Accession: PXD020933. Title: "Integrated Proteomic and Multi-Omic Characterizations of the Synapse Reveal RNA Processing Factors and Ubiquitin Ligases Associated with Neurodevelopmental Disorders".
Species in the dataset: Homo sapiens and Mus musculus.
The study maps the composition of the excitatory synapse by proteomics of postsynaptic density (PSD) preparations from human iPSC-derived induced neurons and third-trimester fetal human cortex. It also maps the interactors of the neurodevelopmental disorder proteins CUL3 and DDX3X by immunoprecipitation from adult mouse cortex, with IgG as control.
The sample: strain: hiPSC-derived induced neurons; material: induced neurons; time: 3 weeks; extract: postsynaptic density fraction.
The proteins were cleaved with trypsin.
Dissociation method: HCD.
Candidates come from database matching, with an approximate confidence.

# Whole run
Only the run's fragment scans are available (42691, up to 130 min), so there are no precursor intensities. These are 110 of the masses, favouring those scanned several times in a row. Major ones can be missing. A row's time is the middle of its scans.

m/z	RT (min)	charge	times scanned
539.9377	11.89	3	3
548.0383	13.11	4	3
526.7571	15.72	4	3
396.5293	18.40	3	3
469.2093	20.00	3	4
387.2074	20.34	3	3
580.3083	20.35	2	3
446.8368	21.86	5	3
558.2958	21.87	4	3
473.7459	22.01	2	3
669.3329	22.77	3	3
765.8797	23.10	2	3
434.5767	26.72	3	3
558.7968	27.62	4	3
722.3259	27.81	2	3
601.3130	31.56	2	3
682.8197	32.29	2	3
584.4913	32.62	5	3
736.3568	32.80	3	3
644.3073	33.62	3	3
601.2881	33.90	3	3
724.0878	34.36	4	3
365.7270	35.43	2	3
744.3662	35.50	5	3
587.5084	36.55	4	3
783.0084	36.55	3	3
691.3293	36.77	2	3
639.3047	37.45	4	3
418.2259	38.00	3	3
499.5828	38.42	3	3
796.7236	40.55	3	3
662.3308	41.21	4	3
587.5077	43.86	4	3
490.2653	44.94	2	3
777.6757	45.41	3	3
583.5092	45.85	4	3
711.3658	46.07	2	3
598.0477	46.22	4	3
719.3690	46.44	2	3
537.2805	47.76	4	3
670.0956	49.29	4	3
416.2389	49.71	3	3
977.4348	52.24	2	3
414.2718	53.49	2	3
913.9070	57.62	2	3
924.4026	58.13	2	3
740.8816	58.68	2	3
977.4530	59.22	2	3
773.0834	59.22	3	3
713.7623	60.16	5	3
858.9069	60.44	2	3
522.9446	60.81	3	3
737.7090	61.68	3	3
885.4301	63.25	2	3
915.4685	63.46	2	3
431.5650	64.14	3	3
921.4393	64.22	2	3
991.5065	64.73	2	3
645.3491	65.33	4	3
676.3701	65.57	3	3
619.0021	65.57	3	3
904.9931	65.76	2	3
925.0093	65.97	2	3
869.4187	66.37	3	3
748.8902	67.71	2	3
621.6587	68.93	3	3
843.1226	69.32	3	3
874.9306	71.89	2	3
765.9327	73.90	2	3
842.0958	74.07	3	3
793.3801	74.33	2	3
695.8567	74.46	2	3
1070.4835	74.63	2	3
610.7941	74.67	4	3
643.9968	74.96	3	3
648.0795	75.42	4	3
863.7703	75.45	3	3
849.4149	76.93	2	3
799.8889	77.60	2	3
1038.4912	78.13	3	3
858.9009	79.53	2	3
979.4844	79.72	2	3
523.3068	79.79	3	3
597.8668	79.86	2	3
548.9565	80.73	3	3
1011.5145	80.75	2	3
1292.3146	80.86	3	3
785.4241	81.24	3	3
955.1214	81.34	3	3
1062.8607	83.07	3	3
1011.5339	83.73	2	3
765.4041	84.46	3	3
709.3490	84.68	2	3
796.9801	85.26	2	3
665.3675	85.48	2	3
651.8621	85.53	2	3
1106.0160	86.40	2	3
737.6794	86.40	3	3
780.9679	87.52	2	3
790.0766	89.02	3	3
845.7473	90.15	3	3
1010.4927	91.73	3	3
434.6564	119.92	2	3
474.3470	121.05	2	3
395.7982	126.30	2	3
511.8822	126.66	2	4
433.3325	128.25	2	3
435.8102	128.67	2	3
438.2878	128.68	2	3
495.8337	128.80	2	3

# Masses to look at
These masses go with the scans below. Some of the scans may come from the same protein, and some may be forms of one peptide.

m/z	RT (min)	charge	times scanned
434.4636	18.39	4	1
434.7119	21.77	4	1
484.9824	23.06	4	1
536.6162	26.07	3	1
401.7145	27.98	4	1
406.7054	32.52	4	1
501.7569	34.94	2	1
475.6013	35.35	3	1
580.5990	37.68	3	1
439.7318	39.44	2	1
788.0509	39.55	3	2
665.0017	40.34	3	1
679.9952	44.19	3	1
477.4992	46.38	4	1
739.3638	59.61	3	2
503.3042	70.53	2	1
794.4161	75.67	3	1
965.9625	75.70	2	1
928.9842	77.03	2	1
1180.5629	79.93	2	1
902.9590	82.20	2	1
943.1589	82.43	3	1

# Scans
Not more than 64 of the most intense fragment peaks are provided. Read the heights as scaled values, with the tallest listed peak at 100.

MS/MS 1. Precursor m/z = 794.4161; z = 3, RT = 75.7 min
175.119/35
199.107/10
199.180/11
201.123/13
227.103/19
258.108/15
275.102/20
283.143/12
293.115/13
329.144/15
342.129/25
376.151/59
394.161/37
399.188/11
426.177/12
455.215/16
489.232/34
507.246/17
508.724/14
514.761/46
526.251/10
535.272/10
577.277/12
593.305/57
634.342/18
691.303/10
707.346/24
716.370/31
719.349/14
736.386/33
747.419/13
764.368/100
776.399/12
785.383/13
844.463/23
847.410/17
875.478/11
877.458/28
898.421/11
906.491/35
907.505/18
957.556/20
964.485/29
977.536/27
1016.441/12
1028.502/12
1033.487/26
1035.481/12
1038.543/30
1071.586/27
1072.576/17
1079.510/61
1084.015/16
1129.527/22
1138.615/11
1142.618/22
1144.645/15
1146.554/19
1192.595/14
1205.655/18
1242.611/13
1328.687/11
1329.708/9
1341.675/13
Top candidate: ATDADSNRNALLVYQIVESTAK isolated at M+2
Confidence: fairly confident, 90%
Assigned peaks: 535.272 -> y(5); 634.342 -> y(6); 747.419 -> y(7); 875.478 -> y(8); 1038.543 -> y(9); 736.386 -> y(20) 3+; 1016.441 -> b(10); 508.724 -> b(10) 2+; 1129.527 -> b(11); 1242.611 -> b(12); 1341.675 -> b(13); 201.123 -> y(2)-NH3; 844.463 -> y(15)-NH3 2+

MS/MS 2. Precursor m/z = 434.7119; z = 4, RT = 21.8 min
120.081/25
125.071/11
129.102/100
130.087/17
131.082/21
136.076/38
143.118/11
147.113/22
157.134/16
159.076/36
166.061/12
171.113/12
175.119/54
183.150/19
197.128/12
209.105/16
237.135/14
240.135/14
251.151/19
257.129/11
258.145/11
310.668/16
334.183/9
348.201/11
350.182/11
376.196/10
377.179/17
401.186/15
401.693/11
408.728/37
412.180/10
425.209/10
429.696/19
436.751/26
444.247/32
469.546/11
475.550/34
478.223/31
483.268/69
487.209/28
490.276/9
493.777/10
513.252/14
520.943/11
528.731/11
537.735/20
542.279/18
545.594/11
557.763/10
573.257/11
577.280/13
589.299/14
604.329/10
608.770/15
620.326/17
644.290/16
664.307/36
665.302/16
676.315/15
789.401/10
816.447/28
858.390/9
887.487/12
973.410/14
Top candidate: TPIHAAATN(+0.98)GHSEC(+57.02)LR
Confidence: confident, 99%
Assigned peaks: 175.119 -> y(1); 577.280 -> y(4); 664.307 -> y(5); 401.186 -> y(6) 2+; 858.390 -> y(7); 429.696 -> y(7) 2+; 973.410 -> y(8); 487.209 -> y(8) 2+; 537.735 -> y(9) 2+; 573.257 -> y(10) 2+; 608.770 -> y(11) 2+; 644.290 -> y(12) 2+; 475.550 -> y(13) 3+; 513.252 -> y(14) 3+; 545.594 -> y(15) 3+; 528.731 -> y(9)-H2O 2+; 171.113 -> a(2); 348.201 -> int(PIH); 490.276 -> int(PIHAA)

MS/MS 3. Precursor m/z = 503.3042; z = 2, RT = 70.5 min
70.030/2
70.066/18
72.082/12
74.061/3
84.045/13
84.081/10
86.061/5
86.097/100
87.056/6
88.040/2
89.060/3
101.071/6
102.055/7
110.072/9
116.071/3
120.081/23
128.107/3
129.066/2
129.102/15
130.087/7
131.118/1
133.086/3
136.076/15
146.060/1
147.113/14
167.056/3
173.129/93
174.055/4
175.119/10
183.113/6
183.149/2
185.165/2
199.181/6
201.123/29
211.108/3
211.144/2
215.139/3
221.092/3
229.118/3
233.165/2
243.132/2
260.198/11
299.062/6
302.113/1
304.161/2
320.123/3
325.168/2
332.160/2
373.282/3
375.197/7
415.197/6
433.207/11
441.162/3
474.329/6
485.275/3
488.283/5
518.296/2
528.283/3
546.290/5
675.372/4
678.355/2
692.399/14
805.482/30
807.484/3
Top candidate: SLIW(+31.99)TLLK
Confidence: fairly confident, 90%
Assigned peaks: 147.113 -> y(1); 260.198 -> y(2); 373.282 -> y(3); 474.329 -> y(4); 692.399 -> y(5); 805.482 -> y(6); 201.123 -> b(2); 129.102 -> y(1)-H2O; 130.087 -> y(1)-NH3; 675.372 -> y(5)-NH3; 183.113 -> b(2)-H2O; 173.129 -> a(2); 215.139 -> int(TL); 302.113 -> int(W(+31.99)T-H2O); 320.123 -> int(W(+31.99)T); 332.160 -> int(IW(+31.99)); 415.197 -> int(IW(+31.99)T-H2O); 433.207 -> int(IW(+31.99)T); 546.290 -> int(LIW(+31.99)T); 74.061 -> immonium T; 84.081 -> immonium K-NH3; 86.097 -> immonium L/I

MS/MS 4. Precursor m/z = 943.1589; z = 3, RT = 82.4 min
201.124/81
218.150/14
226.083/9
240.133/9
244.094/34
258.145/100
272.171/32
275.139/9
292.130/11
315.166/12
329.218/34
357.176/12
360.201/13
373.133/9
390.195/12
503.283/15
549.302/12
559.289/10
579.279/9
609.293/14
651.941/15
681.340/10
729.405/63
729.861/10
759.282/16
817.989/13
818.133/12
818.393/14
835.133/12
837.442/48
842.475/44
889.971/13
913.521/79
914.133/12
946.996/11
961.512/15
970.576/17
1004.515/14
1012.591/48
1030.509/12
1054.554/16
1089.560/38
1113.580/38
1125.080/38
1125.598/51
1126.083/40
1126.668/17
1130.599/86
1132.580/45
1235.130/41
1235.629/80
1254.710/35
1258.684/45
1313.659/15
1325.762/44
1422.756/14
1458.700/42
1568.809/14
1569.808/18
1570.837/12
Top candidate: no reliable match

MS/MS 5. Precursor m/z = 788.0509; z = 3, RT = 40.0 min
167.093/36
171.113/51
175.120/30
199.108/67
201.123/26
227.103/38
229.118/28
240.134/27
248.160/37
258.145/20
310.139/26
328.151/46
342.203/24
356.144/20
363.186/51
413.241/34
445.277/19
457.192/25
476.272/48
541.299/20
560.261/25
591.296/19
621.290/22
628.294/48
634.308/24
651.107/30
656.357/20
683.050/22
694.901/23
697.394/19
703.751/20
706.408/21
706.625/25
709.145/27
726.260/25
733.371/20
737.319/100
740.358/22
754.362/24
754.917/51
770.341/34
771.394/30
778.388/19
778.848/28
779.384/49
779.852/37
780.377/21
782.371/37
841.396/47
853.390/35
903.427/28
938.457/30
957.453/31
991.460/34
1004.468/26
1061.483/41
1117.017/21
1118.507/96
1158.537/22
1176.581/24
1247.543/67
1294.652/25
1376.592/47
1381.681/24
Top candidate: none found
Several fragments fit a peptide of similar m/z: TPEEGGYSYDISEK/2 at m/z 787.85, with 199.108 -> b(2); 328.151 -> b(3); 363.186 -> y(3); 457.192 -> b(4); 476.272 -> y(4); 591.296 -> y(5); 754.362 -> y(6); 841.396 -> y(7); 1061.483 -> y(9); 1118.507 -> y(10); 1247.543 -> y(11); 1376.592 -> y(12)

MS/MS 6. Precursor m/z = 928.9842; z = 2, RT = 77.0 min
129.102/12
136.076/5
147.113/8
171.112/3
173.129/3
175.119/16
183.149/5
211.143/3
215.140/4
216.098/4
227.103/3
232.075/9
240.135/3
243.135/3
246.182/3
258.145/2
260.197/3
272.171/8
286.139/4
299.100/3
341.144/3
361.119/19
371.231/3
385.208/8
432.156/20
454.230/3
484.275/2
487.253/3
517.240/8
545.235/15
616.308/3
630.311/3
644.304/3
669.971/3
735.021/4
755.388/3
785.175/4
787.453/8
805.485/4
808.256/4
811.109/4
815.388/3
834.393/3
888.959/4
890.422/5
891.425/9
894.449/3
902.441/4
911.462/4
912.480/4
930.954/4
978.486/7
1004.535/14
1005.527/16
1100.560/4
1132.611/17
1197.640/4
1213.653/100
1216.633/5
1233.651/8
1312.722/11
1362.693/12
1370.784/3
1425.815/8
Top candidate: C(+57.02)AEALVPLLSNVNVSDR
Confidence: fairly confident, 90%
Assigned peaks: 175.119 -> y(1); 890.422 -> y(8); 1213.653 -> y(11); 1312.722 -> y(12); 1425.815 -> y(13); 232.075 -> b(2); 361.119 -> b(3); 432.156 -> b(4); 545.235 -> b(5); 644.304 -> b(6); 517.240 -> a(5); 616.308 -> a(6); 183.149 -> int(PL-CO); 211.143 -> int(PL); 385.208 -> int(AEAL)

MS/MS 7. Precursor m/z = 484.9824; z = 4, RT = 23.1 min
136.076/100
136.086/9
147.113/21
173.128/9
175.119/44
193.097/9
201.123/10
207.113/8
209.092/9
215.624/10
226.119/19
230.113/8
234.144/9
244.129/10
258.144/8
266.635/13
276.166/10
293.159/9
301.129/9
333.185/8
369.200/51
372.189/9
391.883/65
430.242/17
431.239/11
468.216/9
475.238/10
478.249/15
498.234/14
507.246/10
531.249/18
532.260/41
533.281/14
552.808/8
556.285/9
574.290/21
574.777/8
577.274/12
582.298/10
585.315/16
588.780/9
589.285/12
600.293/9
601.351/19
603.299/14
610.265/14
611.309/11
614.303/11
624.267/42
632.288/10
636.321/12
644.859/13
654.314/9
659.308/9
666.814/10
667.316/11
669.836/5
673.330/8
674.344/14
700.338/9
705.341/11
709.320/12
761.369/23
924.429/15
Top candidate: DKQGYNAVHYSAAYGHR
Confidence: confident, 99%
Assigned peaks: 175.119 -> y(1); 369.200 -> y(3); 532.260 -> y(4); 266.635 -> y(4) 2+; 603.299 -> y(5); 674.344 -> y(6); 761.369 -> y(7); 924.429 -> y(8); 531.249 -> y(9) 2+; 673.330 -> y(12) 2+; 244.129 -> b(2); 372.189 -> b(3); 507.246 -> b(9) 2+; 588.780 -> b(10) 2+; 632.288 -> b(11) 2+; 226.119 -> b(2)-H2O; 498.234 -> b(9)-H2O 2+; 230.113 -> int(SAA); 301.129 -> int(HY); 136.076 -> immonium Y; 589.285 -> b(10) 2+ isotope

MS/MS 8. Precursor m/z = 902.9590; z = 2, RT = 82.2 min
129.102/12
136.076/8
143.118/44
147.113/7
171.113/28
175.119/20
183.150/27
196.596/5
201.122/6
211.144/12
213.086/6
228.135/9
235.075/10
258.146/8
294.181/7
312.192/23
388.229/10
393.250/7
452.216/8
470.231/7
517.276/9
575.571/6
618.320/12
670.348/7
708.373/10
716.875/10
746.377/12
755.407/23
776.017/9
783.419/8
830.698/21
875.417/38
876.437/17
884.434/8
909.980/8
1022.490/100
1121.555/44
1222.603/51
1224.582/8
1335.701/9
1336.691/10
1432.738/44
Top candidate: GISDPLTVFEQTEAAAR
Confidence: confident, 99%
Assigned peaks: 175.119 -> y(1); 388.229 -> y(4); 517.276 -> y(5); 618.320 -> y(6); 746.377 -> y(7); 875.417 -> y(8); 1022.490 -> y(9); 1121.555 -> y(10); 1222.603 -> y(11); 1335.701 -> y(12); 1432.738 -> y(13); 716.875 -> y(13) 2+; 171.113 -> b(2); 258.146 -> b(3); 470.231 -> b(5); 783.419 -> b(8); 708.373 -> y(13)-NH3 2+; 452.216 -> b(5)-H2O; 143.118 -> a(2); 183.150 -> int(PL-CO); 201.122 -> int(IS); 211.144 -> int(PL); 213.086 -> int(DP); 294.181 -> int(PLT-H2O); 312.192 -> int(PLT)

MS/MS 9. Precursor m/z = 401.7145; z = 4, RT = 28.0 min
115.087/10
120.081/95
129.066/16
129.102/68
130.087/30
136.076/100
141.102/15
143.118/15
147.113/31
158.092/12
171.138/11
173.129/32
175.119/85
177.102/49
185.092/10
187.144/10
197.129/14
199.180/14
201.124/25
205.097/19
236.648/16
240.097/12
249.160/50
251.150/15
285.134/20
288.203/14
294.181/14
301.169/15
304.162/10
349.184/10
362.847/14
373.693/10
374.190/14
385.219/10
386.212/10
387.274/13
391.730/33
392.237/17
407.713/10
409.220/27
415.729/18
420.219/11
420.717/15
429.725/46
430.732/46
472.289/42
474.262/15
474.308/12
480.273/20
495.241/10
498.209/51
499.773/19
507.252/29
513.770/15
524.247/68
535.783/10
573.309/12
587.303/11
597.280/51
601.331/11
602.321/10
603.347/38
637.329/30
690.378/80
Top candidate: RLDRETSPAFHFK
Confidence: confident, 99%
Assigned peaks: 147.113 -> y(1); 294.181 -> y(2); 385.219 -> b(3); 386.212 -> b(6) 2+; 429.725 -> b(7) 2+; 513.770 -> b(9) 2+; 587.303 -> b(10) 2+; 129.102 -> y(1)-H2O; 130.087 -> y(1)-NH3; 420.717 -> b(7)-H2O 2+; 120.081 -> immonium F

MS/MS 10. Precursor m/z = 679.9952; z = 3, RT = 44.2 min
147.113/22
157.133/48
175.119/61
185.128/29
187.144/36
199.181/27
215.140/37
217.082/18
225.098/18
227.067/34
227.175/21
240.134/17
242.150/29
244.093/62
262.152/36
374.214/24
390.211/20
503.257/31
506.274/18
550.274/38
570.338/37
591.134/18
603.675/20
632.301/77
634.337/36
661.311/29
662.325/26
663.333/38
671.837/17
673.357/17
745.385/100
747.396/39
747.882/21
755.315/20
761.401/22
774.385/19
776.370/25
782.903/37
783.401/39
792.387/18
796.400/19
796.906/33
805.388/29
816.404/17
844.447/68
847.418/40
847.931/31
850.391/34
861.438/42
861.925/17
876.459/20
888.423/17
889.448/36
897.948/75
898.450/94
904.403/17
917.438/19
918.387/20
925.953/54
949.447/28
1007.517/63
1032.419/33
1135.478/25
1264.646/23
Top candidate: DQTEATQEKYVLEEAQR
Confidence: confident, 99%
Assigned peaks: 175.119 -> y(1); 374.214 -> y(3); 503.257 -> y(4); 632.301 -> y(5); 745.385 -> y(6); 844.447 -> y(7); 1007.517 -> y(8); 1264.646 -> y(10); 782.903 -> y(13) 2+; 847.418 -> y(14) 2+; 897.948 -> y(15) 2+; 244.093 -> b(2); 774.385 -> y(13)-NH3 2+; 227.067 -> b(2)-NH3; 783.401 -> y(13) 2+ isotope; 898.450 -> y(15) 2+ isotope

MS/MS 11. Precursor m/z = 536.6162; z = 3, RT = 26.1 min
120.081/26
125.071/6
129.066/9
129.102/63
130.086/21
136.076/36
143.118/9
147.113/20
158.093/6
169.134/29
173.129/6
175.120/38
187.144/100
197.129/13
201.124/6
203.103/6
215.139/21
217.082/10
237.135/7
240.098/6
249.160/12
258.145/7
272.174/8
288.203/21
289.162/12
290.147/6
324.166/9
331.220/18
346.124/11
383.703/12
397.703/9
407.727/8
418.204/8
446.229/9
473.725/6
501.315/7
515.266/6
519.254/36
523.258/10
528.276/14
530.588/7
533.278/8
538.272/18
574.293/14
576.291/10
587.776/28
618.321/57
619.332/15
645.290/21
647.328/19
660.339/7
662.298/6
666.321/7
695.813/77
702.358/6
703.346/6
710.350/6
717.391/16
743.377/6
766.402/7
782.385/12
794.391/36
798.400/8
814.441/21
Top candidate: TTVHHAFPVVTENR
Confidence: confident, 99%
Assigned peaks: 175.120 -> y(1); 289.162 -> y(2); 418.204 -> y(3); 519.254 -> y(4); 618.321 -> y(5); 717.391 -> y(6); 814.441 -> y(7); 407.727 -> y(7) 2+; 203.103 -> b(2); 576.291 -> b(5); 647.328 -> b(6); 324.166 -> b(6) 2+; 794.391 -> b(7); 397.703 -> b(7) 2+; 446.229 -> b(8) 2+; 660.339 -> b(12) 2+; 158.093 -> y(1)-NH3; 619.332 -> a(6); 766.402 -> a(7); 120.081 -> immonium F

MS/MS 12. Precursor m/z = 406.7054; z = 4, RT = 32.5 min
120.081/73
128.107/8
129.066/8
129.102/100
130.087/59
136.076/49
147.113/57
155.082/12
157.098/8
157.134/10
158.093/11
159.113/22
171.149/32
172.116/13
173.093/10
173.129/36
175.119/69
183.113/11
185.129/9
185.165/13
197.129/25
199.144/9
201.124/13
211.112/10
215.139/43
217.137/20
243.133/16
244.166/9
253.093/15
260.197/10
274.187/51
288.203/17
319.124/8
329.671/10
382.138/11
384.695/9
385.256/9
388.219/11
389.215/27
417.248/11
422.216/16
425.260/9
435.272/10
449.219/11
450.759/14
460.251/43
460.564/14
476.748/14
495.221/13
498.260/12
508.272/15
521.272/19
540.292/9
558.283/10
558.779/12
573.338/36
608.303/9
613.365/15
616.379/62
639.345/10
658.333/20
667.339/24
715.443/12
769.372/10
Top candidate: MLDHELVQHC(+57.02)TLK
Confidence: confident, 99%
Assigned peaks: 147.113 -> y(1); 260.197 -> y(2); 521.272 -> y(4); 658.333 -> y(5); 329.671 -> y(5) 2+; 422.216 -> y(10) 3+; 460.564 -> y(11) 3+; 498.260 -> y(12) 3+; 129.102 -> y(1)-H2O; 130.087 -> y(1)-NH3; 769.372 -> y(6)-NH3; 384.695 -> y(6)-H2O 2+; 217.137 -> a(2)

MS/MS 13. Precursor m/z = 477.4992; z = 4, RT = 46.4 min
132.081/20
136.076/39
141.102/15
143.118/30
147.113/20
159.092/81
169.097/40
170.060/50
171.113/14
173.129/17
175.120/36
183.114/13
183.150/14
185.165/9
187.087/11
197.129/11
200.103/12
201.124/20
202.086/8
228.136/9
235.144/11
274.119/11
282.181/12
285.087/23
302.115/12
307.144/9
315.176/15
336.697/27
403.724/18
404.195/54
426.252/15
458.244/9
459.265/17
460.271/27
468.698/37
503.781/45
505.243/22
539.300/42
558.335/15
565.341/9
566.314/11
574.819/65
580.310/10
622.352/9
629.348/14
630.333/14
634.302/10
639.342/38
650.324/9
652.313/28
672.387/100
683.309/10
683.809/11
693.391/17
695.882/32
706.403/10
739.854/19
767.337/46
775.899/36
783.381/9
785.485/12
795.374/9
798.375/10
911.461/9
Top candidate: VAWC(+57.02)LEAASLSHRPGPR
Confidence: confident, 99%
Assigned peaks: 175.120 -> y(1); 426.252 -> y(4); 403.724 -> y(7) 2+; 460.271 -> y(8) 2+; 503.781 -> y(9) 2+; 539.300 -> y(10) 2+; 574.819 -> y(11) 2+; 639.342 -> y(12) 2+; 695.882 -> y(13) 2+; 775.899 -> y(14) 2+; 171.113 -> b(2); 630.333 -> y(12)-H2O 2+; 143.118 -> a(2); 159.092 -> immonium W
Further peaks fit a co-eluting peptide: WDFTPC(+57.02)K/2 at m/z 477.21, with 147.113 -> y(1); 302.115 -> b(2); 307.144 -> y(2); 404.195 -> y(3); 505.243 -> y(4); 652.313 -> y(5); 767.337 -> y(6)

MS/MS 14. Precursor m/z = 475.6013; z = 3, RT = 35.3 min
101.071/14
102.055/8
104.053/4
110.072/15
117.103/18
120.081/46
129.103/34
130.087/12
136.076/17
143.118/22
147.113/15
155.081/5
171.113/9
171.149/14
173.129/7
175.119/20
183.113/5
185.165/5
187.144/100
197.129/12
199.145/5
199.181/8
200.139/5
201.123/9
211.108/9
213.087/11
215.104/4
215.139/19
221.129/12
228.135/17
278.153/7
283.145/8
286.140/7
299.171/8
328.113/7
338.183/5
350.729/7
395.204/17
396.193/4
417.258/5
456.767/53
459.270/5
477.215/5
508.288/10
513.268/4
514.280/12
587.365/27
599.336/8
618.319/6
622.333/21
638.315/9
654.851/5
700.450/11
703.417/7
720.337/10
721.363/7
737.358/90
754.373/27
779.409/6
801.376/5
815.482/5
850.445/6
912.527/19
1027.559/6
Top candidate: VQAVDPDIGINRK
Confidence: confident, 99%
Assigned peaks: 147.113 -> y(1); 417.258 -> y(3); 587.365 -> y(5); 700.450 -> y(6); 350.729 -> y(6) 2+; 815.482 -> y(7); 912.527 -> y(8); 456.767 -> y(8) 2+; 1027.559 -> y(9); 514.280 -> y(9) 2+; 599.336 -> y(11) 2+; 228.135 -> b(2); 299.171 -> b(3); 513.268 -> b(5); 129.103 -> y(1)-H2O; 130.087 -> y(1)-NH3; 654.851 -> y(12)-NH3 2+; 211.108 -> b(2)-NH3; 200.139 -> a(2); 286.140 -> int(AVD); 328.113 -> int(DPD); 101.071 -> immonium Q
Further peaks fit a co-eluting peptide: TLDNLGYR/2 at m/z 476.25, with 175.119 -> y(1); 215.139 -> b(2); 338.183 -> y(2); 395.204 -> y(3); 508.288 -> y(4); 622.333 -> y(5); 737.358 -> y(6); 850.445 -> y(7)

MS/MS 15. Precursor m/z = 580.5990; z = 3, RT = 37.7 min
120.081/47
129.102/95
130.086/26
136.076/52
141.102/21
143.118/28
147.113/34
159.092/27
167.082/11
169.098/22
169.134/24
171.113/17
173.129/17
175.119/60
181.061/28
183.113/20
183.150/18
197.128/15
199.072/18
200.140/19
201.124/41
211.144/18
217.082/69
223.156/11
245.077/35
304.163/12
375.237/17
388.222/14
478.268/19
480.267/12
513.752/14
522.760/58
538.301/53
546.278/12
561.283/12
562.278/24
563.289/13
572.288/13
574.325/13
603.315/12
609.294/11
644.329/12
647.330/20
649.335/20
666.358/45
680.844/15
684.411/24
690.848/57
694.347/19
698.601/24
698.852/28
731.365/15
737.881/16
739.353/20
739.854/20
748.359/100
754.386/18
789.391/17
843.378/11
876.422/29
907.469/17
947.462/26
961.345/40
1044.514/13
Top candidate: DEDSGRDGEIQYSIR
Confidence: confident, 99%
Assigned peaks: 175.119 -> y(1); 375.237 -> y(3); 538.301 -> y(4); 666.358 -> y(5); 647.330 -> y(11) 2+; 690.848 -> y(12) 2+; 748.359 -> y(13) 2+; 245.077 -> b(2); 961.345 -> b(9); 649.335 -> y(5)-NH3; 739.353 -> y(13)-H2O 2+; 739.854 -> y(13)-NH3 2+; 217.082 -> a(2); 136.076 -> immonium Y

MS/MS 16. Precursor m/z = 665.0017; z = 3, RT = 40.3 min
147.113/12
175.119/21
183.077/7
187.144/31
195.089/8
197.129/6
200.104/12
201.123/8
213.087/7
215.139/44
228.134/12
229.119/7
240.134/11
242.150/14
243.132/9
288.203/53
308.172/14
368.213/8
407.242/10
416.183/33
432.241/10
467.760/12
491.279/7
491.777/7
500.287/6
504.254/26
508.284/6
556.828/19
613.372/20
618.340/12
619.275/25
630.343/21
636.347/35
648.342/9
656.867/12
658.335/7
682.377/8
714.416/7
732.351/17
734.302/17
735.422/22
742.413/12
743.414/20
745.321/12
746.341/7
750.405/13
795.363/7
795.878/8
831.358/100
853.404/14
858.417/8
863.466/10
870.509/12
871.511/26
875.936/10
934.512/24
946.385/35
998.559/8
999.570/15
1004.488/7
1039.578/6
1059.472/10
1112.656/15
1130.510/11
Top candidate: GHLVTQVQAIDPDDGANSR
Confidence: leaning, 65%
Close rivals: GHLVTQVQALDPDDGANSR (doubtful, 25%)
The sequence fits with Ile and with Leu.
Assigned peaks for the first candidate: 175.119 -> y(1); 504.254 -> y(5); 619.275 -> y(6); 734.302 -> y(7); 831.358 -> y(8); 416.183 -> y(8) 2+; 946.385 -> y(9); 1059.472 -> y(10); 1130.510 -> y(11); 195.089 -> b(2); 308.172 -> b(3); 407.242 -> b(4); 508.284 -> b(5); 636.347 -> b(6); 735.422 -> b(7); 368.213 -> b(7) 2+; 863.466 -> b(8); 432.241 -> b(8) 2+; 934.512 -> b(9); 467.760 -> b(9) 2+; 630.343 -> b(12) 2+; 618.340 -> b(6)-H2O; 200.104 -> int(QA); 201.123 -> int(VT); 213.087 -> int(DP); 228.134 -> int(QV); 229.119 -> int(ID)

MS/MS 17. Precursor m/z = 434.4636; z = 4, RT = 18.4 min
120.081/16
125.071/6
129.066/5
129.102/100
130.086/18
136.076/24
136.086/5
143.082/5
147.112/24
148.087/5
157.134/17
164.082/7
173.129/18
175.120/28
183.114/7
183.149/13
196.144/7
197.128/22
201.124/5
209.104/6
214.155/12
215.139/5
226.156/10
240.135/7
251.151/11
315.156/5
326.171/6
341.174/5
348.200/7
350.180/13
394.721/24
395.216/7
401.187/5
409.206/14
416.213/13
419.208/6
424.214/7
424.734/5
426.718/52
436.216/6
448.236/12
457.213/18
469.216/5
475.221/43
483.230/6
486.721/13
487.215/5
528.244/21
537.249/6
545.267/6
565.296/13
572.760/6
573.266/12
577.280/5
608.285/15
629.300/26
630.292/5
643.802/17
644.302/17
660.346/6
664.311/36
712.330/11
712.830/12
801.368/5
Compared with scan 2, the neutral mass is about 0.99 Da lighter. Shared peaks include that scan's y(1), y(4), y(5) and y(6) 2+. Shifted by that mass, divided by the ion's charge: that scan's y(8) 2+ to 486.721, y(9) 2+ to 537.249, y(10) 2+ to 572.760, y(11) 2+ to 608.285, y(12) 2+ to 643.802.
Top candidate: TPIHAAATNGHSEC(+57.02)LR
Confidence: confident, 99%
Assigned peaks: 175.120 -> y(1); 448.236 -> y(3); 577.280 -> y(4); 664.311 -> y(5); 801.368 -> y(6); 401.187 -> y(6) 2+; 486.721 -> y(8) 2+; 537.249 -> y(9) 2+; 572.760 -> y(10) 2+; 608.285 -> y(11) 2+; 643.802 -> y(12) 2+; 712.330 -> y(13) 2+; 475.221 -> y(13) 3+; 545.267 -> y(15) 3+; 409.206 -> y(15) 4+; 644.302 -> b(13) 2+; 528.244 -> y(9)-H2O 2+; 712.830 -> y(13) 2+ isotope

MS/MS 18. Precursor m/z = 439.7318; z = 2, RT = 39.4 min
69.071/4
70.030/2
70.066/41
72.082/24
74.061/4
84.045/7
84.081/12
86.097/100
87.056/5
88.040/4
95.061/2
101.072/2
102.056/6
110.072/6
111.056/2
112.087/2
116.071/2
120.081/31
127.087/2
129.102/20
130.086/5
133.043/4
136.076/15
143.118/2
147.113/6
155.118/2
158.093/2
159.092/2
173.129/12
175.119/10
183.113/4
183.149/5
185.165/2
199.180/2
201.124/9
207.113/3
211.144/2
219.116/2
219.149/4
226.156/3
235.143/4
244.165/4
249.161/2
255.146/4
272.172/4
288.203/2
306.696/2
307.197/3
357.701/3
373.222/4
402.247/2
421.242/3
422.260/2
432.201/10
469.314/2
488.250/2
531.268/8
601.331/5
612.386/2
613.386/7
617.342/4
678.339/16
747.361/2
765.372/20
Top candidate: ISFVC(+57.02)PR
Confidence: confident, 99%
Assigned peaks: 175.119 -> y(1); 272.172 -> y(2); 432.201 -> y(3); 531.268 -> y(4); 678.339 -> y(5); 765.372 -> y(6); 201.124 -> b(2); 158.093 -> y(1)-NH3; 255.146 -> y(2)-NH3; 747.361 -> y(6)-H2O; 183.113 -> b(2)-H2O; 173.129 -> a(2); 70.066 -> immonium P; 72.082 -> immonium V; 86.097 -> immonium L/I; 112.087 -> immonium R-NH3; 120.081 -> immonium F; 133.043 -> immonium C(cam)

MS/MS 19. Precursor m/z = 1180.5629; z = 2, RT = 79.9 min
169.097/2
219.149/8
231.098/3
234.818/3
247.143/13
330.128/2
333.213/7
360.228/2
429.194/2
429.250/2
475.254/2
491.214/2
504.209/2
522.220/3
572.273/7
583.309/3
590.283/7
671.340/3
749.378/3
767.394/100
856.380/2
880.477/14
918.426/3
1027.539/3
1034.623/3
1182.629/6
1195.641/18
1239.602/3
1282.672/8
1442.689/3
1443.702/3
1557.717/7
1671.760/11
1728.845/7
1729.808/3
Top candidate: VFLDDVNDC(+57.02)SPAFIPSSYSVK
Confidence: confident, 99%
Assigned peaks: 333.213 -> y(3); 583.309 -> y(5); 767.394 -> y(7); 880.477 -> y(8); 1027.539 -> y(9); 1195.641 -> y(11); 1282.672 -> y(12); 1442.689 -> y(13); 1557.717 -> y(14); 1671.760 -> y(15); 247.143 -> b(2); 360.228 -> b(3); 475.254 -> b(4); 590.283 -> b(5); 918.426 -> b(8); 749.378 -> y(7)-H2O; 572.273 -> b(5)-H2O; 671.340 -> b(6)-H2O; 219.149 -> a(2); 169.097 -> int(PA); 330.128 -> int(DDV); 429.250 -> int(PAFI); 491.214 -> int(FLDD); 522.220 -> int(PSSYS); 1443.702 -> y(13) isotope

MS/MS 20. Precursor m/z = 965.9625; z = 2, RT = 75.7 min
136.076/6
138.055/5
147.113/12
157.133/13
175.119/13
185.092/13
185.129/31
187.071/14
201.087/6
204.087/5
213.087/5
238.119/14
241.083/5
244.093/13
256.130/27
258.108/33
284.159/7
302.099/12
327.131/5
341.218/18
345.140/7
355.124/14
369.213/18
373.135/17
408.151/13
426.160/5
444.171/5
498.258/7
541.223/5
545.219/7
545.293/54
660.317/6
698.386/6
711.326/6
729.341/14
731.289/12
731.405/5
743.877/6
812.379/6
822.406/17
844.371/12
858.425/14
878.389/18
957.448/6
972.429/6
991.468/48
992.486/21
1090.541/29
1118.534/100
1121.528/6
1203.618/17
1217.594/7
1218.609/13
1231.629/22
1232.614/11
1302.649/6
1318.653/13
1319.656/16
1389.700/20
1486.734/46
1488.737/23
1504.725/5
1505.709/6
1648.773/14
Top candidate: ADGEAPSALPYC(+57.02)YFLQK isolated at M+1
Confidence: confident, 99%
Assigned peaks: 147.113 -> y(1); 698.386 -> y(5); 858.425 -> y(6); 1118.534 -> y(8); 1231.629 -> y(9); 1302.649 -> y(10); 1389.700 -> y(11); 1486.734 -> y(12); 743.877 -> y(12) 2+; 187.071 -> b(2); 244.093 -> b(3); 373.135 -> b(4); 444.171 -> b(5); 541.223 -> b(6); 812.379 -> b(9); 355.124 -> b(4)-H2O; 426.160 -> b(5)-H2O; 345.140 -> a(4); 238.119 -> int(APS-H2O); 256.130 -> int(APS); 258.108 -> int(GEA); 302.099 -> int(DGE); 369.213 -> int(PSAL); 731.289 -> int(PYC(+57.02)YF); 844.371 -> int(PYC(+57.02)YFL); 136.076 -> immonium Y

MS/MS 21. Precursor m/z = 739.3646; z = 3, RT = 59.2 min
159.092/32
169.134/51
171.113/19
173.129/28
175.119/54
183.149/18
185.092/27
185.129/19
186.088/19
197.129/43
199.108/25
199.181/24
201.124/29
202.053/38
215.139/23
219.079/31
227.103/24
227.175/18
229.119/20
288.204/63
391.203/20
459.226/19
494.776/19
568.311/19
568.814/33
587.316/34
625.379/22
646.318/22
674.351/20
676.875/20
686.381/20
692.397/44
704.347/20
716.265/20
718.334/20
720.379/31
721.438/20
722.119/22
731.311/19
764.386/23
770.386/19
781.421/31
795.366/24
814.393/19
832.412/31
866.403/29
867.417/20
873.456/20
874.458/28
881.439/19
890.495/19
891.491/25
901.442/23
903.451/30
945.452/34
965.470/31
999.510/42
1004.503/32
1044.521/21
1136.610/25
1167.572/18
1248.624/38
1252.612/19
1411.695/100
Top candidate: AM(+15.99)PVFDKPFYTASVNEDIR
Confidence: confident, 99%
Assigned peaks: 175.119 -> y(1); 288.204 -> y(2); 646.318 -> y(5); 832.412 -> y(7); 903.451 -> y(8); 1004.503 -> y(9); 1167.572 -> y(10); 1411.695 -> y(12); 770.386 -> y(13) 2+; 901.442 -> y(15) 2+; 999.510 -> y(17) 2+; 219.079 -> b(2); 814.393 -> y(7)-H2O; 459.226 -> int(PVFD); 587.316 -> int(PVFDK)

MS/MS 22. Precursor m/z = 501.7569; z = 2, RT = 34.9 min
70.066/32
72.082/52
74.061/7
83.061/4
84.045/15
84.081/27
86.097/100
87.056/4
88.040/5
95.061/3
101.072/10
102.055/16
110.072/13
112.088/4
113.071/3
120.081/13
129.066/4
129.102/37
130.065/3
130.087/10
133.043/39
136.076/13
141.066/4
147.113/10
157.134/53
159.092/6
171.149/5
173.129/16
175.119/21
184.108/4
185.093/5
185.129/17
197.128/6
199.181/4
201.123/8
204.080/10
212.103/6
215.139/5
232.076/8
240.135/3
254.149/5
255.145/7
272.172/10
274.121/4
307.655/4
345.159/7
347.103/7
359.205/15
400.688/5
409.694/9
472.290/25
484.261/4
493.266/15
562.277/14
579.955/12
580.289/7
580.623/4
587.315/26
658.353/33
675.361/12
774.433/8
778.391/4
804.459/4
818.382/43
Top candidate: ALC(+57.02)ADLSPR
Confidence: confident, 99%
Assigned peaks: 175.119 -> y(1); 272.172 -> y(2); 359.205 -> y(3); 472.290 -> y(4); 587.315 -> y(5); 658.353 -> y(6); 818.382 -> y(7); 409.694 -> y(7) 2+; 185.129 -> b(2); 345.159 -> b(3); 255.145 -> y(2)-NH3; 400.688 -> y(7)-H2O 2+; 157.134 -> a(2); 173.129 -> int(LS-CO); 185.093 -> int(SP); 201.123 -> int(LS); 204.080 -> int(C(+57.02)A-CO); 232.076 -> int(C(+57.02)A); 274.121 -> int(LC(+57.02)); 347.103 -> int(C(+57.02)AD); 70.066 -> immonium P; 86.097 -> immonium L/I; 88.040 -> immonium D; 112.088 -> immonium R-NH3; 133.043 -> immonium C(cam)

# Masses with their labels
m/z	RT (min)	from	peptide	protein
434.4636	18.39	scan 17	TPIHAAATNGHSEC(+57.02)LR	ANKRD28
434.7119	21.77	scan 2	TPIHAAATN(+0.98)GHSEC(+57.02)LR	ANKRD28
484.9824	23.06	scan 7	DKQGYNAVHYSAAYGHR	ANKRD28
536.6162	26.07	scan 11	TTVHHAFPVVTENR	CLCN6
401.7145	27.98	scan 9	RLDRETSPAFHFK	FAT3
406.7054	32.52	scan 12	MLDHELVQHC(+57.02)TLK	FAT3
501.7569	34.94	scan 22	ALC(+57.02)ADLSPR	XPNPEP1
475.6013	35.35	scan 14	VQAVDPDIGINRK	FAT3
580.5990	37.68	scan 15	DEDSGRDGEIQYSIR	FAT3
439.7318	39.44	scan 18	ISFVC(+57.02)PR	FAT3
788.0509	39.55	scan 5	unknown	-
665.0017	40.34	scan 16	GHLVTQVQAIDPDDGANSR (I or L uncertain)	FAT3
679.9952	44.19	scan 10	DQTEATQEKYVLEEAQR	OSBPL8
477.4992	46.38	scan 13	VAWC(+57.02)LEAASLSHRPGPR	EEF1D
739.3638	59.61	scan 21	AM(+15.99)PVFDKPFYTASVNEDIR	FAT3
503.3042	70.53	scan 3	SLIW(+31.99)TLLK	OSBPL8
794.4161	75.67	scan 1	ATDADSNRNALLVYQIVESTAK isolated at M+2	FAT3
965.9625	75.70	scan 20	ADGEAPSALPYC(+57.02)YFLQK isolated at M+1	EEF1D
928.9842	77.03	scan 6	C(+57.02)AEALVPLLSNVNVSDR	ANKRD28
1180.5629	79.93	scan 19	VFLDDVNDC(+57.02)SPAFIPSSYSVK	FAT3
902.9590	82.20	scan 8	GISDPLTVFEQTEAAAR	AGPS
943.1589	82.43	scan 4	unknown	-

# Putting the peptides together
- Scans 1, 9, 12, 14, 15, 16, 18, 19 and 21: 9 peptides of Protocadherin Fat 3 (FAT3, Q8TDW7). These scans cover residues 924-944, 1069-1083, 1800-1821, 2182-2200, 2351-2363, 2616-2634, 2770-2782, 3153-3165 and 3772-3778 of its 4557 residues.
- Scans 2, 6, 7 and 17: 3 peptides of Serine/threonine-protein phosphatase 6 regulatory ankyrin repeat subunit A (ANKRD28, O15084). These scans cover residues 122-138, 502-518 and 619-634 of its 1053 residues.
- Scans 3 and 10: 2 peptides of Oxysterol-binding protein-related protein 8 (OSBPL8, Q9BZF1). These scans cover residues 405-412 and 698-714 of its 889 residues.
- Scans 13 and 20: 2 peptides of Isoform 2 of Elongation factor 1-delta (EEF1D, P29692-2). These scans cover residues 294-310 and 337-353 of its 647 residues.